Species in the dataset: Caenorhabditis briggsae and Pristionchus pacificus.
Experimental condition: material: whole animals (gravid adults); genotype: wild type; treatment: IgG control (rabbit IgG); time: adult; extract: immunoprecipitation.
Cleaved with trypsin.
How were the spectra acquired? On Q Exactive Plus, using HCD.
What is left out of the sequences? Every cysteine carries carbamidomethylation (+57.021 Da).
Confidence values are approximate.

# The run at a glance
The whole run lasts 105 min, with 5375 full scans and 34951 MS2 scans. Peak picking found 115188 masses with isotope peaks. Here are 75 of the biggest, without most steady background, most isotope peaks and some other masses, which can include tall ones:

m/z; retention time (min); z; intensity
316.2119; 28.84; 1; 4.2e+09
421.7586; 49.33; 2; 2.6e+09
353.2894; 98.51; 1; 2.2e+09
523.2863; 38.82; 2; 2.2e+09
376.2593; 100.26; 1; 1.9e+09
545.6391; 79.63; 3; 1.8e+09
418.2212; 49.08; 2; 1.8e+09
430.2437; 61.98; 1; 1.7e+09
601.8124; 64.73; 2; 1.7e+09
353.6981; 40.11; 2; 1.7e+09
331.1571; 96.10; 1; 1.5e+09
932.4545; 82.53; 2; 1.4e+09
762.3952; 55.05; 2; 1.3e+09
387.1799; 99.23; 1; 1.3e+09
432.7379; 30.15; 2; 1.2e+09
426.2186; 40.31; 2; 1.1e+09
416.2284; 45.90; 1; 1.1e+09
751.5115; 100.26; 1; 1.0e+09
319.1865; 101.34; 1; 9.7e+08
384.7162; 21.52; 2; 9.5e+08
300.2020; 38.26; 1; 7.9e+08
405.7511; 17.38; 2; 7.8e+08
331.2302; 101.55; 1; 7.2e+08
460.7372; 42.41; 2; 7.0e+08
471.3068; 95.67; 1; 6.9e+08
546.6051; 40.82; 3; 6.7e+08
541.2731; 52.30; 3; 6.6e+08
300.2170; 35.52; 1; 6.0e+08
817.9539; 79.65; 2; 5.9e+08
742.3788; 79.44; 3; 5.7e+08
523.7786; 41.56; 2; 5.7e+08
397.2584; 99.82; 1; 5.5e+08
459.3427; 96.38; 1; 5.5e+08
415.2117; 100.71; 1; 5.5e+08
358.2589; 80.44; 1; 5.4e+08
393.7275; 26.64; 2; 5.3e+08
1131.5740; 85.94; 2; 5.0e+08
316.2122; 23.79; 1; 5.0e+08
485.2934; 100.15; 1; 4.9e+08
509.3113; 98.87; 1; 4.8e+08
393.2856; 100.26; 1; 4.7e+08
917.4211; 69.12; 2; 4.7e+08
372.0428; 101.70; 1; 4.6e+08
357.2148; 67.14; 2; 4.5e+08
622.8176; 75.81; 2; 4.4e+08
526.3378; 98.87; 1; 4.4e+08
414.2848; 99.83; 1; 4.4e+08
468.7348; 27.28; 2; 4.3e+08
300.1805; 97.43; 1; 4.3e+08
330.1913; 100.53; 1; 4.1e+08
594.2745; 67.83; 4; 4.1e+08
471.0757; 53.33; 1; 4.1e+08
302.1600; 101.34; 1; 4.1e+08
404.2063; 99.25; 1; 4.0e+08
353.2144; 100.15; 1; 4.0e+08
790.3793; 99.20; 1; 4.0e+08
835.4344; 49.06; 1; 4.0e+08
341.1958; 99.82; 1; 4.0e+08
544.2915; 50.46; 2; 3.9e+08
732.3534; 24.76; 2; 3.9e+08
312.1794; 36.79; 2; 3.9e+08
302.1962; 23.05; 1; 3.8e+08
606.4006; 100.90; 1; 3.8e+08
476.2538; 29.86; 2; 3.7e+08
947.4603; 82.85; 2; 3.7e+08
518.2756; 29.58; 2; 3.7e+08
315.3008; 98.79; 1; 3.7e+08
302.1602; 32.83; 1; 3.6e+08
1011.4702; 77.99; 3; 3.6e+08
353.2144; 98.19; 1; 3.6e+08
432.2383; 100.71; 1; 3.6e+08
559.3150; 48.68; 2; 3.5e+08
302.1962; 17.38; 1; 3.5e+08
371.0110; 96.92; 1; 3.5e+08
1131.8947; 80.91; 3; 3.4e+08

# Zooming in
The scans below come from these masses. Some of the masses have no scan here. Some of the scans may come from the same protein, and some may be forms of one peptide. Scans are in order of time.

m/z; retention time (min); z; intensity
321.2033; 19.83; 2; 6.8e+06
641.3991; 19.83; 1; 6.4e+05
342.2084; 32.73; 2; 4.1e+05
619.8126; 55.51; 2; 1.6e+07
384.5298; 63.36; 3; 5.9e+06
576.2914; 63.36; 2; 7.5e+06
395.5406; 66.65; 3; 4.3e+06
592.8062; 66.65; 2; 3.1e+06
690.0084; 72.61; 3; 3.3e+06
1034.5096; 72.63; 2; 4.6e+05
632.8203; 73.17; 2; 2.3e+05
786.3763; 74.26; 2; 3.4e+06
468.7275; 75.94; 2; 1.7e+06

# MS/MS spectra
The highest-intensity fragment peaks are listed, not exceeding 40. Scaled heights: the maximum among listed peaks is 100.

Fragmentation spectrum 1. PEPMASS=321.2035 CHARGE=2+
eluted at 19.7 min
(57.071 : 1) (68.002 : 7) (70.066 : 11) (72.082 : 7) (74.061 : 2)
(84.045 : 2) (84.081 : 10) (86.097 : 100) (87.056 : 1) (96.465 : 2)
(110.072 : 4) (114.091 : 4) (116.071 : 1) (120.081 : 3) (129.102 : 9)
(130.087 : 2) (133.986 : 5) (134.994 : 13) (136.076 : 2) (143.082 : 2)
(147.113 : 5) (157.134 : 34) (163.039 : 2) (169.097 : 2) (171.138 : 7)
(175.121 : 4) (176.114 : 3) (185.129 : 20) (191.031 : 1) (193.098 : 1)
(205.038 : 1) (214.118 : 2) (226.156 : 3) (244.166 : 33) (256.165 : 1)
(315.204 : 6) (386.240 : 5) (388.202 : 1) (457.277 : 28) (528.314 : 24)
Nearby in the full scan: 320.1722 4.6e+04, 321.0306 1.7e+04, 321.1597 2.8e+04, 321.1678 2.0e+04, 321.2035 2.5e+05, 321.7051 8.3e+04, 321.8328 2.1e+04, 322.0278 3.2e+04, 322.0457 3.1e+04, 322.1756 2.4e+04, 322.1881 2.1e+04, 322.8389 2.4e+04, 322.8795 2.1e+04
Peak annotations:
147.113,y1+
244.166,y2+
315.204,y3+
386.240,y4+
457.277,y5+
528.314,y6+
185.129,b2+
256.165,b3+
129.102,y1-H2O+
130.087,y1-NH3+
226.156,y2-H2O+
157.134,a2+
143.082,AA internal
169.097,AP internal
214.118,AAA internal
70.066,immonium P
84.081,immonium K-NH3
86.097,immonium L/I
Ranking:
1. LAAAAPK (confidence 0.99)

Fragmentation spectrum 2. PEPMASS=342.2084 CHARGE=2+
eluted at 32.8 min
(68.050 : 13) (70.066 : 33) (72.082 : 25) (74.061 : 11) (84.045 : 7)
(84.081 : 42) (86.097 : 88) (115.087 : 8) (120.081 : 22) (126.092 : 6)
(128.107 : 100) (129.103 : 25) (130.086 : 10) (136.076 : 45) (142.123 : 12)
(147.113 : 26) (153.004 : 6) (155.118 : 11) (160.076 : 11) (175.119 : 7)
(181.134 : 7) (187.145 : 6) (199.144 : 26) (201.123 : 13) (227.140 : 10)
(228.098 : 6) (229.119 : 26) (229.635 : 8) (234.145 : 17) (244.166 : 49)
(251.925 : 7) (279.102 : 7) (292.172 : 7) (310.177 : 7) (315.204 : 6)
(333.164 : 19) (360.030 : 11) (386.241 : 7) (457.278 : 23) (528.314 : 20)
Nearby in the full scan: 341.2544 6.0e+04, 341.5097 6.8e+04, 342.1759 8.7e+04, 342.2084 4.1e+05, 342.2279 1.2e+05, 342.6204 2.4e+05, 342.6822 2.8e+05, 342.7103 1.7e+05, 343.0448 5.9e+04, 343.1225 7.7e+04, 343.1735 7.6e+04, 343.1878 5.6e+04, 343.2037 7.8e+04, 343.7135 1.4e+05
Compared with scan 1, the neutral mass is about 42.01 Da heavier. Recurring here: that scan's y1+, y2+, y3+, y4+, y5+ and y6+. Moved by the same mass: that scan's b2+ to 227.140.
Peak annotations:
147.113,y1+
244.166,y2+
315.204,y3+
386.241,y4+
457.278,y5+
528.314,y6+
227.140,b2+
129.103,y1-H2O+
130.086,y1-NH3+
128.107,a1+
199.144,a2+
70.066,immonium P
84.081,immonium K-NH3
86.097,immonium L/I
Ranking:
1. [Acetyl]-LAAAAPK (confidence 0.85)

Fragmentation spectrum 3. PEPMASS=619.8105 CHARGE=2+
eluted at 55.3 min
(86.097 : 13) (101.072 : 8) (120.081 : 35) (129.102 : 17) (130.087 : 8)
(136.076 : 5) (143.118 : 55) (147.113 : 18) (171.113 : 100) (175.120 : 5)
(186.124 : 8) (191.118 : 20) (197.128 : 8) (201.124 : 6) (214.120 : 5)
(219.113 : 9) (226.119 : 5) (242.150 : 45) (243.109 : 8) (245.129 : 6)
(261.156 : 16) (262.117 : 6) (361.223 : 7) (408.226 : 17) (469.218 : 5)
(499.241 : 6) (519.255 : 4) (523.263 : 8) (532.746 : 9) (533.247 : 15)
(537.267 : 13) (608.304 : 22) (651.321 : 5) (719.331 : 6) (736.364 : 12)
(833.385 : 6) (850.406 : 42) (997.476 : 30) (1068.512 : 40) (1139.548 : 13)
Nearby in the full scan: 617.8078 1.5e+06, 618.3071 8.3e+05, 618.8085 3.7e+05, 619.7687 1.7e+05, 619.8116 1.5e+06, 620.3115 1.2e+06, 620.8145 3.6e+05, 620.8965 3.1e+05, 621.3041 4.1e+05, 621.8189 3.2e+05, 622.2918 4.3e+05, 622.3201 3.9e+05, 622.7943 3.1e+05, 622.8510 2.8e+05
Peak annotations:
147.113,y1+
261.156,y2+
408.226,y3+
537.267,y4+
608.304,y5+
736.364,y6+
850.406,y7+
997.476,y8+
499.241,y8++
1068.512,y9+
1139.548,y10+
171.113,b2+
242.150,b3+
129.102,y1-H2O+
130.087,y1-NH3+
519.255,y4-H2O+
719.331,y6-NH3+
833.385,y7-NH3+
143.118,a2+
191.118,AF-CO internal
219.113,AF internal
243.109,NQ internal
262.117,FN internal
101.072,immonium Q
120.081,immonium F
Ranking:
1. VAAFNQAEFNK (confidence 0.99)

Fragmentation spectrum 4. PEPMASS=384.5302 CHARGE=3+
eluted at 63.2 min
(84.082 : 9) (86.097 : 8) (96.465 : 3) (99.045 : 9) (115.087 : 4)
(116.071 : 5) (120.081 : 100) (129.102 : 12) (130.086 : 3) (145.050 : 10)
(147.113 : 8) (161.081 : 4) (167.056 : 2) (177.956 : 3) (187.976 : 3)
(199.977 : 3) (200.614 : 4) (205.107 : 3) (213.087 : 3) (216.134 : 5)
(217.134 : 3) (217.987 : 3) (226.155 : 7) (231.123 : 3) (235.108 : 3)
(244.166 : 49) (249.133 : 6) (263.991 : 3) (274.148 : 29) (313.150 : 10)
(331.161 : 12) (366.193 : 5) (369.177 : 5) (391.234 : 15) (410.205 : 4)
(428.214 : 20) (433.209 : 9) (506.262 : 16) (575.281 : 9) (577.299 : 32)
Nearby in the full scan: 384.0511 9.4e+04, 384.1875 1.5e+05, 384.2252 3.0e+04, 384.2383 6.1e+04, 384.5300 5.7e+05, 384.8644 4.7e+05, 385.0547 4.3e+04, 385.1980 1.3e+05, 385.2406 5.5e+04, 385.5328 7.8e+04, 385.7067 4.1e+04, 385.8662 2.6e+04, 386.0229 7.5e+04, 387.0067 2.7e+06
Peak annotations:
147.113,y1+
244.166,y2+
391.234,y3+
506.262,y4+
577.299,y5+
216.134,b2+
331.161,b3+
428.214,b4+
575.281,b5+
129.102,y1-H2O+
130.086,y1-NH3+
226.155,y2-H2O+
313.150,b3-H2O+
410.205,b4-H2O+
213.087,DP internal
84.082,immonium K-NH3
120.081,immonium F
Ranking:
1. SKDPFADFPK (confidence 0.99)

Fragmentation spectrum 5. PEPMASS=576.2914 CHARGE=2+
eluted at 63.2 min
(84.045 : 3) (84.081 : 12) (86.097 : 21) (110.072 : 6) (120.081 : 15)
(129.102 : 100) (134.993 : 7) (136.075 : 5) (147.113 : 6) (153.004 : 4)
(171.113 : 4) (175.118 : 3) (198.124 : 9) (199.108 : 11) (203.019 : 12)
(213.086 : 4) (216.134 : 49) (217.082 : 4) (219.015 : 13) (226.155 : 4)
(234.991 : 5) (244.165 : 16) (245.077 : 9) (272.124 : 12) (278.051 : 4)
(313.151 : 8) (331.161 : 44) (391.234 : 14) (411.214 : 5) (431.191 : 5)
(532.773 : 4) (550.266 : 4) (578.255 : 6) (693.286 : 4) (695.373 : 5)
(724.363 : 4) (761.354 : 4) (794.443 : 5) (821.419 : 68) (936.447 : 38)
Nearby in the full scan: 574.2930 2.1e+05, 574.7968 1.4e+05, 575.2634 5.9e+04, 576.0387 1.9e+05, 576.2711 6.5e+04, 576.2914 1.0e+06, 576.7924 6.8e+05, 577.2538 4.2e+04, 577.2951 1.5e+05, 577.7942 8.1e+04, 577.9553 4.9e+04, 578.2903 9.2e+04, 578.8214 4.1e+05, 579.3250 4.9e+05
The same neutral mass as scan 4, in a different charge state and at about the same time. Recurring here: that scan's b2+, b3+, y1+, y2+ and y3+.
Peak annotations:
147.113,y1+
244.165,y2+
391.234,y3+
724.363,y6+
821.419,y7+
411.214,y7++
936.447,y8+
532.773,y9++
216.134,b2+
331.161,b3+
761.354,b7+
129.102,y1-H2O+
226.155,y2-H2O+
198.124,b2-H2O+
199.108,b2-NH3+
313.151,b3-H2O+
213.086,DP internal
431.191,DPFA internal
84.081,immonium K-NH3
120.081,immonium F
Ranking:
1. SKDPFADFPK (confidence 0.99)

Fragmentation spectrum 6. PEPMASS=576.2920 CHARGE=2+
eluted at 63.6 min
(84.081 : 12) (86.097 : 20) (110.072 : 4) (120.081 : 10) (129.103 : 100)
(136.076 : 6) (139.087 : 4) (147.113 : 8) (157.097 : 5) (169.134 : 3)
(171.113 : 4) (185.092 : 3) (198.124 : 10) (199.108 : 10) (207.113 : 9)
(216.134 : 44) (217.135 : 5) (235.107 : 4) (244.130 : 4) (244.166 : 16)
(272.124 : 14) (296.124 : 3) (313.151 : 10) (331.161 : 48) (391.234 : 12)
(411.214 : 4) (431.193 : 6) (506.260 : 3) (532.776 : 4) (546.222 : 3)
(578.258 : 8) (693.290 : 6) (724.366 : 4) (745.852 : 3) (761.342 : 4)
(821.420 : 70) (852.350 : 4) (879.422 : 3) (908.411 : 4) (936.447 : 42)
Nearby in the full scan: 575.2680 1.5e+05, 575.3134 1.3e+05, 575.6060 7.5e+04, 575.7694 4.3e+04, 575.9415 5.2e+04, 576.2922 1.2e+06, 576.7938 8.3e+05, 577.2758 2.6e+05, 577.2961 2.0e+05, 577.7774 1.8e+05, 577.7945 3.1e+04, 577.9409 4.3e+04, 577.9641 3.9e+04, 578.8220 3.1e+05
The same neutral mass as scan 4, at another charge and at about the same time. The peaks in common include scan 4's b2+, b3+, y1+, y2+, y3+ and y4+.
Peak annotations:
147.113,y1+
244.166,y2+
391.234,y3+
506.260,y4+
724.366,y6+
821.420,y7+
411.214,y7++
936.447,y8+
532.776,y9++
216.134,b2+
331.161,b3+
761.342,b7+
908.411,b8+
129.103,y1-H2O+
198.124,b2-H2O+
199.108,b2-NH3+
313.151,b3-H2O+
244.130,KD internal
431.193,DPFA internal
578.258,PFADF internal
84.081,immonium K-NH3
120.081,immonium F
Ranking:
1. SKDPFADFPK (confidence 0.99)

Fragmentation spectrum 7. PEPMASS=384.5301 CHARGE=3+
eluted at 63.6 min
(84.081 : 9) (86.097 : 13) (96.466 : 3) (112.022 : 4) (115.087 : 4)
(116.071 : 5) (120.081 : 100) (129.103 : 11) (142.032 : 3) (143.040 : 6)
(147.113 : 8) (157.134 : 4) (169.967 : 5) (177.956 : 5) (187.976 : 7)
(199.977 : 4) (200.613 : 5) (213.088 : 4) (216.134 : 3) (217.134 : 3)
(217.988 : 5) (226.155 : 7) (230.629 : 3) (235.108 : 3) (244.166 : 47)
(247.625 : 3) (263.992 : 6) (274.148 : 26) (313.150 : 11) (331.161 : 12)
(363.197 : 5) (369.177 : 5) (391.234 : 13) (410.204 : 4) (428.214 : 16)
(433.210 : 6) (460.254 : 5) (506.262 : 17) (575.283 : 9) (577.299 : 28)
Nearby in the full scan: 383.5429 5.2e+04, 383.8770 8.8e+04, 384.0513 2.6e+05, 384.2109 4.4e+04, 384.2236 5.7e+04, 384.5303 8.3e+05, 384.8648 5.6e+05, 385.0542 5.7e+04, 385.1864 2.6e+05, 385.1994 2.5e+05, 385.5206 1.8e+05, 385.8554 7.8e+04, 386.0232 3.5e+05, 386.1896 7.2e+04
The same neutral mass as scan 5, in a different charge state and at about the same time. Shared peaks include scan 5's b2+, b3+, y1+, y2+ and y3+.
Peak annotations:
147.113,y1+
244.166,y2+
391.234,y3+
506.262,y4+
577.299,y5+
216.134,b2+
331.161,b3+
428.214,b4+
575.283,b5+
129.103,y1-H2O+
226.155,y2-H2O+
313.150,b3-H2O+
410.204,b4-H2O+
213.088,DP internal
84.081,immonium K-NH3
120.081,immonium F
Ranking:
1. SKDPFADFPK (confidence 0.99)

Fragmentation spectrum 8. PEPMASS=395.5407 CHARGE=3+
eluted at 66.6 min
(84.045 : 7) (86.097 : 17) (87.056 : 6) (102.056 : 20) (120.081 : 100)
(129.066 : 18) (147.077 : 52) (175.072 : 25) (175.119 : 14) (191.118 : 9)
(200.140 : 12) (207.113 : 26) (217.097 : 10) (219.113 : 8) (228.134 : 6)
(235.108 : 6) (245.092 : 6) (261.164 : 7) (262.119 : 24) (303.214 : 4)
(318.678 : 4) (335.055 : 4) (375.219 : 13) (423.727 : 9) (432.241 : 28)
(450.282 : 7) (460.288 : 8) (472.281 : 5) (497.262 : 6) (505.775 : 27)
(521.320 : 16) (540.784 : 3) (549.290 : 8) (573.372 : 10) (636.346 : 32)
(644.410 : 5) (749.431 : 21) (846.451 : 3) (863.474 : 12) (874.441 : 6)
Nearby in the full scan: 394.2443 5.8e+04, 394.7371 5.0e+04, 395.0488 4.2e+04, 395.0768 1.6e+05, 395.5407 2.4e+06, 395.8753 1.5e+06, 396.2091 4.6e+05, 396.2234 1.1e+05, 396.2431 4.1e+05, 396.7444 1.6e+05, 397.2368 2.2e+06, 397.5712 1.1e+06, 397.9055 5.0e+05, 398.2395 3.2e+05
Peak annotations:
175.119,y1+
303.214,y2+
450.282,y3+
521.320,y4+
261.164,y4++
636.346,y5+
318.678,y5++
749.431,y6+
375.219,y6++
863.474,y7+
432.241,y7++
505.775,y8++
549.290,y9++
175.072,b2+
846.451,y7-NH3+
423.727,y7-NH3++
497.262,y8-NH3++
147.077,a2+
191.118,AF-CO internal
200.140,NL-CO internal
207.113,SF-CO internal
217.097,SF-H2O internal
219.113,AF internal
228.134,NL internal
235.108,SF internal
262.119,FN internal
86.097,immonium L/I
87.056,immonium N
120.081,immonium F
Ranking:
1. SSFNLDAFKR (confidence 0.99)

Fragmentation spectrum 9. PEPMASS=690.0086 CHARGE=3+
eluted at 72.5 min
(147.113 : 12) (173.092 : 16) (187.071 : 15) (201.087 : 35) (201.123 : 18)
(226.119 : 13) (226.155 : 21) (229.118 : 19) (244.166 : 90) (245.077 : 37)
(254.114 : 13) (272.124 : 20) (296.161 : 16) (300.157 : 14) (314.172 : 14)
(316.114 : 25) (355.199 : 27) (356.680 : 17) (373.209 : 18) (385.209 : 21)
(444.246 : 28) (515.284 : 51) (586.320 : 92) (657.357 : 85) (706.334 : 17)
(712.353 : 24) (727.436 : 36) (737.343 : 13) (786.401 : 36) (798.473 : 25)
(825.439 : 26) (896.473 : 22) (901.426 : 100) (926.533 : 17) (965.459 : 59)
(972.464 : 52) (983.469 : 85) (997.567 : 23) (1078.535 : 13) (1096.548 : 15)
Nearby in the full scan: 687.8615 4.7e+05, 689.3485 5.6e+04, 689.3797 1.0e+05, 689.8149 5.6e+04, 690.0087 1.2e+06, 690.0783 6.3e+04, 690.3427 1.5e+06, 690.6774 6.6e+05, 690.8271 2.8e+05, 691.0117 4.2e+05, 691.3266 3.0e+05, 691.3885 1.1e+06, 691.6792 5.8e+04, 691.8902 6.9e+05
Peak annotations:
147.113,y1+
244.166,y2+
373.209,y3+
444.246,y4+
515.284,y5+
586.320,y6+
657.357,y7+
786.401,y8+
901.426,y9+
972.464,y10+
201.087,b2+
272.124,b3+
983.469,b9+
1096.548,b10+
706.334,b13++
226.155,y2-H2O+
355.199,y3-H2O+
254.114,b3-H2O+
737.343,b7-H2O+
965.459,b9-H2O+
1078.535,b10-H2O+
173.092,a2+
187.071,AD internal
201.123,LD-CO internal
229.118,LD internal
245.077,DE internal
300.157,DLA internal
316.114,ADE internal
712.353,PKEELD internal
Ranking:
1. EAAPKEELDLADEAAAAEPK (confidence 0.99)

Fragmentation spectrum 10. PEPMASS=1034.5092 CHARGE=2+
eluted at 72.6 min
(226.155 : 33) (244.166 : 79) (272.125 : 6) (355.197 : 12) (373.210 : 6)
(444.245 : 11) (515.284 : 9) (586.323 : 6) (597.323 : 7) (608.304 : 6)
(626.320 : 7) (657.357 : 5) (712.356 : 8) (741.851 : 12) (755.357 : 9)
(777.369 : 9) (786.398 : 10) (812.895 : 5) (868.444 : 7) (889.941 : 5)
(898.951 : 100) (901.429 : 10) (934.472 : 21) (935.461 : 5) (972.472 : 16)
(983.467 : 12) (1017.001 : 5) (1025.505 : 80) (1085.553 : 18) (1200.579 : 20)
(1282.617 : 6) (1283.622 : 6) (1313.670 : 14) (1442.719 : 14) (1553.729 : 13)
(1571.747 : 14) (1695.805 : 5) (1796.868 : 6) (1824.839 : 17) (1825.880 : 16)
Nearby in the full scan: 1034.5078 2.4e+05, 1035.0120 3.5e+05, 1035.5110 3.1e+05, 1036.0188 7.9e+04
The same neutral mass as scan 9, in a different charge state and at about the same time. The peaks in common include that scan's y3+, y4+, y5+, y6+, y7+, y8+, y9+ and y10+.
Peak annotations:
244.166,y2+
373.210,y3+
444.245,y4+
515.284,y5+
586.323,y6+
657.357,y7+
786.398,y8+
901.429,y9+
972.472,y10+
1085.553,y11+
1200.579,y12+
1313.670,y13+
1442.719,y14+
1571.747,y15+
1796.868,y17+
898.951,y17++
934.472,y18++
272.125,b3+
626.320,b6+
755.357,b7+
868.444,b8+
983.467,b9+
1282.617,b12+
741.851,b14++
1553.729,b15+
777.369,b15++
812.895,b16++
1695.805,b17+
1824.839,b18+
226.155,y2-H2O+
355.197,y3-H2O+
889.941,y17-H2O++
608.304,b6-H2O+
1025.505,p-H2O++
597.323,PKEEL internal
712.356,PKEELD internal
1283.622,b12+ isotope
Ranking:
1. EAAPKEELDLADEAAAAEPK (confidence 0.99)

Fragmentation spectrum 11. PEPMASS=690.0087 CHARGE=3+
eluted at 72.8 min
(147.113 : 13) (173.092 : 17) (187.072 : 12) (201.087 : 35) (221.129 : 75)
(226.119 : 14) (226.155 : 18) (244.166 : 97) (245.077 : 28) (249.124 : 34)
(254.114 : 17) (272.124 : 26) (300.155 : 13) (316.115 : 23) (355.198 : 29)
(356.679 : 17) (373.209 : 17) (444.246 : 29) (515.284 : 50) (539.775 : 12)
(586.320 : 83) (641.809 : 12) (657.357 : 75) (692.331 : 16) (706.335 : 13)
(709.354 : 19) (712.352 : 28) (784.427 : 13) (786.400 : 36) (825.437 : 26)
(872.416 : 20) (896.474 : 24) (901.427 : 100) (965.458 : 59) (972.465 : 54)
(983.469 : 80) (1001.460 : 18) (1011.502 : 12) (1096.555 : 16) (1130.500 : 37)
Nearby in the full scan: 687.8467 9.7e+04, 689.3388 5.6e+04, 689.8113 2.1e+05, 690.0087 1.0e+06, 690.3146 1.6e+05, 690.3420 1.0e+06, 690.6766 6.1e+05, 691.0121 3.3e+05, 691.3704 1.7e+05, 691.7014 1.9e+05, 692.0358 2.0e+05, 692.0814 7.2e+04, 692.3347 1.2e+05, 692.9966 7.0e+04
Same precursor as scan 9 and at about the same time. Recurring here: that scan's y3+, y4+, y5+, y6+, y7+, y8+, y9+ and y10+.
Peak annotations:
147.113,y1+
244.166,y2+
373.209,y3+
444.246,y4+
515.284,y5+
586.320,y6+
657.357,y7+
786.400,y8+
901.427,y9+
972.465,y10+
201.087,b2+
272.124,b3+
983.469,b9+
1096.555,b10+
641.809,b12++
706.335,b13++
226.155,y2-H2O+
355.198,y3-H2O+
254.114,b3-H2O+
965.458,b9-H2O+
539.775,b10-H2O++
173.092,a2+
187.072,AD internal
245.077,DE internal
300.155,DLA internal
316.115,ADE internal
712.352,PKEELD internal
Ranking:
1. EAAPKEELDLADEAAAAEPK (confidence 0.99)

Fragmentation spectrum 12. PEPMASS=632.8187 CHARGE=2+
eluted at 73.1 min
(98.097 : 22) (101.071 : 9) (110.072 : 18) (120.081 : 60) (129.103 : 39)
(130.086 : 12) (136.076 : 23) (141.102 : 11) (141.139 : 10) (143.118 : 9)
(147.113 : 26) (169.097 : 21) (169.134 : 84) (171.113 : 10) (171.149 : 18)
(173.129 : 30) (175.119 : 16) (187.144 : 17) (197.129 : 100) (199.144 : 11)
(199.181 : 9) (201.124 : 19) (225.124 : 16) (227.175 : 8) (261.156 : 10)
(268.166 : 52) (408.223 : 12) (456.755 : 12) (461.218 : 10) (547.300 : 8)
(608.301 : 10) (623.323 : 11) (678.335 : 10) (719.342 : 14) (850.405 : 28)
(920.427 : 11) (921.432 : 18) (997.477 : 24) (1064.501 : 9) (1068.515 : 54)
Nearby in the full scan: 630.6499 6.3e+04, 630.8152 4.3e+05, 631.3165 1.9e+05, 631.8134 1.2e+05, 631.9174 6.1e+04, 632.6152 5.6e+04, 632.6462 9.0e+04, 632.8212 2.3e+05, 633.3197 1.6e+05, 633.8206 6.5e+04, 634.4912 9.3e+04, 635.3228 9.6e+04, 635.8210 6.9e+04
Compared with scan 3, this peptide measures about 26.02 Da heavier. The peaks in common include scan 3's y1+, y2+, y3+, y5+, y7+, y8+ and y9+. Moved by the same mass: that scan's b2+ to 197.129, b3+ to 268.166.
Peak annotations:
147.113,y1+
261.156,y2+
408.223,y3+
608.301,y5+
850.405,y7+
997.477,y8+
1068.515,y9+
197.129,b2+
268.166,b3+
129.103,y1-H2O+
130.086,y1-NH3+
719.342,y6-NH3+
98.097,a1+
169.134,a2+
101.071,immonium Q
120.081,immonium F
Ranking:
1. [Delta:H(2)C(2)]-VAAFNQAEFNK (confidence 0.85)

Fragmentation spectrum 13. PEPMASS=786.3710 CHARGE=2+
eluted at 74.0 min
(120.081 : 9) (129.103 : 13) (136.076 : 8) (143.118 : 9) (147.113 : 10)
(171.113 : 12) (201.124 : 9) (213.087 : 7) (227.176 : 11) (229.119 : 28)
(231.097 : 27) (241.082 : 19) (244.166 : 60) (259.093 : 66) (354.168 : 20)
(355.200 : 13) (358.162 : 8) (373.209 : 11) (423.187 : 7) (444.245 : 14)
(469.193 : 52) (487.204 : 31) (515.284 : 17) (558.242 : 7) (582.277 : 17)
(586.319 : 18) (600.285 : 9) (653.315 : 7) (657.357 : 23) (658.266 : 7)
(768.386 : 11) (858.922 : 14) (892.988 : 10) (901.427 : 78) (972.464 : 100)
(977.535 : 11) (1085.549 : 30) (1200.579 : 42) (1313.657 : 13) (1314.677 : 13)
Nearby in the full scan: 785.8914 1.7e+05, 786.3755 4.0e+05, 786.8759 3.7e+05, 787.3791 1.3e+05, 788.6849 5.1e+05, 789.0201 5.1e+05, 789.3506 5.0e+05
Relative to scan 10, the neutral mass is about 496.28 Da lighter. The peaks in common include that scan's y5+, y6+, y7+, y9+, y10+, y11+, y12+ and y13+.
Peak annotations:
147.113,y1+
244.166,y2+
373.209,y3+
444.245,y4+
515.284,y5+
586.319,y6+
657.357,y7+
901.427,y9+
972.464,y10+
1085.549,y11+
1200.579,y12+
1313.657,y13+
259.093,b2+
487.204,b4+
600.285,b5+
129.103,y1-H2O+
355.200,y3-H2O+
768.386,y8-H2O+
241.082,b2-H2O+
354.168,b3-H2O+
469.193,b4-H2O+
582.277,b5-H2O+
653.315,b6-H2O+
231.097,a2+
201.124,LD-CO internal
229.119,LD internal
358.162,ELD internal
Ranking:
1. EELDLADEAAAAEPK (confidence 0.90)

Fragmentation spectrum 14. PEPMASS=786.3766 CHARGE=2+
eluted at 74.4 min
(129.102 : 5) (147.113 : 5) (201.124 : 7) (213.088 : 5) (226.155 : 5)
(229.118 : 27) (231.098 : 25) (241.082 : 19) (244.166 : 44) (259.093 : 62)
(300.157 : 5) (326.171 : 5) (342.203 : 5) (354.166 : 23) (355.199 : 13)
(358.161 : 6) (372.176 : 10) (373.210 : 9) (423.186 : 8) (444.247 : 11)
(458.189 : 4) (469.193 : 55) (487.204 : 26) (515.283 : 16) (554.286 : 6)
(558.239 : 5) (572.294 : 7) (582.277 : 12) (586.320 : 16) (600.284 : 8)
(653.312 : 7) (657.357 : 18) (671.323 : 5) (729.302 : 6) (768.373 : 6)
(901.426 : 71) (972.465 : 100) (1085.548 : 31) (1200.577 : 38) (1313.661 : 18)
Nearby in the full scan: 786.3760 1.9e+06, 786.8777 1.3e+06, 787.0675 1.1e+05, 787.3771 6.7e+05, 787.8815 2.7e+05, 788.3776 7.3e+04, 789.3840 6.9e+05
The same precursor as scan 13 and at about the same time. Recurring here: scan 13's y5+, y6+, y7+, y9+, y10+, y11+, y12+ and y13+.
Peak annotations:
147.113,y1+
244.166,y2+
373.210,y3+
444.247,y4+
515.283,y5+
586.320,y6+
657.357,y7+
901.426,y9+
972.465,y10+
1085.548,y11+
1200.577,y12+
1313.661,y13+
259.093,b2+
372.176,b3+
487.204,b4+
600.284,b5+
671.323,b6+
129.102,y1-H2O+
226.155,y2-H2O+
355.199,y3-H2O+
241.082,b2-H2O+
354.166,b3-H2O+
469.193,b4-H2O+
582.277,b5-H2O+
653.312,b6-H2O+
231.098,a2+
572.294,a5+
201.124,LD-CO internal
229.118,LD internal
300.157,DLA internal
342.203,LDL internal
358.161,ELD internal
Ranking:
1. EELDLADEAAAAEPK (confidence 0.99)

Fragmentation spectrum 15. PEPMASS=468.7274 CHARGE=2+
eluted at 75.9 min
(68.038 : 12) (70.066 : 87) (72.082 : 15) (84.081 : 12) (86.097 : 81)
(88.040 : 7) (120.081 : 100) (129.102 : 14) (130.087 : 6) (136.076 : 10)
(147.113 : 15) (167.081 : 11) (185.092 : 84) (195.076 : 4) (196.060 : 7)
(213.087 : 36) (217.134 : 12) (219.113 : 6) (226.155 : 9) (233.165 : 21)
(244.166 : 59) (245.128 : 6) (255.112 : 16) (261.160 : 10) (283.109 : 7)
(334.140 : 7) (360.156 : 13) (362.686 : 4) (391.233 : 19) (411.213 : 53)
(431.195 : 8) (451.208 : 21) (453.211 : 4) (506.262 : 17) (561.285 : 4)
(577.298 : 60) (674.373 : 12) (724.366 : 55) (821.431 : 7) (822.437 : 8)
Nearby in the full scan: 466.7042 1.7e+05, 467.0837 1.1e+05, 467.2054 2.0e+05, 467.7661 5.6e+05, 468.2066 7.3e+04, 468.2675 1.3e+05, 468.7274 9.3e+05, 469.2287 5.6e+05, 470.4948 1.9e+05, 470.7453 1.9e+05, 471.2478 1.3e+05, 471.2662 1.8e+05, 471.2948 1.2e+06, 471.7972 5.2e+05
Relative to scan 5, the neutral mass is about 215.13 Da lighter. Shared peaks include that scan's y1+, y2+, y3+, y6+ and y7++.
Peak annotations:
147.113,y1+
244.166,y2+
391.233,y3+
506.262,y4+
577.298,y5+
724.366,y6+
362.686,y6++
411.213,y7++
213.087,b2+
360.156,b3+
431.195,b4+
129.102,y1-H2O+
130.087,y1-NH3+
226.155,y2-H2O+
195.076,b2-H2O+
88.040,a1+
185.092,a2+
217.134,PF-CO internal
219.113,FA internal
245.128,PF internal
334.140,FAD internal
70.066,immonium P
84.081,immonium K-NH3
120.081,immonium F
Ranking:
1. DPFADFPK (confidence 0.99)

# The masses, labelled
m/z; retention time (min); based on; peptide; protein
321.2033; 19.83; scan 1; LAAAAPK; eEF-1B gamma (A0A2A6CSP6)
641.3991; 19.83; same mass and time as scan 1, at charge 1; LAAAAPK; eEF-1B gamma (A0A2A6CSP6)
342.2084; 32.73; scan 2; [Acetyl]-LAAAAPK; eEF-1B gamma (A0A2A6CSP6)
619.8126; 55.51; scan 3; VAAFNQAEFNK; eEF-1B gamma (A0A2A6CSP6)
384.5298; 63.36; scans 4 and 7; SKDPFADFPK; eEF-1B gamma (A0A2A6CSP6)
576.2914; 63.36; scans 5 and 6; SKDPFADFPK; eEF-1B gamma (A0A2A6CSP6)
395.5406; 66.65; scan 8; SSFNLDAFKR; eEF-1B gamma (A0A2A6CSP6)
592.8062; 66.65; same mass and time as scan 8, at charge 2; SSFNLDAFKR; eEF-1B gamma (A0A2A6CSP6)
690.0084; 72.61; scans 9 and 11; EAAPKEELDLADEAAAAEPK; eEF-1B gamma (A0A2A6CSP6)
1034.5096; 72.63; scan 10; EAAPKEELDLADEAAAAEPK; eEF-1B gamma (A0A2A6CSP6)
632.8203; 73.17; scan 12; [Delta:H(2)C(2)]-VAAFNQAEFNK; eEF-1B gamma (A0A2A6CSP6)
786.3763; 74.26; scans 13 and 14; EELDLADEAAAAEPK; eEF-1B gamma (A0A2A6CSP6)
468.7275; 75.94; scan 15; DPFADFPK; eEF-1B gamma (A0A2A6CSP6)

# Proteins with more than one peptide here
- Scans 1, 2, 3, 4, 5, 6, 7, 8, 9, 10, 11, 12, 13, 14 and 15: 7 peptides of eEF-1B gamma (WBGene00099931, A0A2A6CSP6, Pristionchus pacificus). These scans cover residues 193-203, 208-214 and 232-271 of its 411 residues.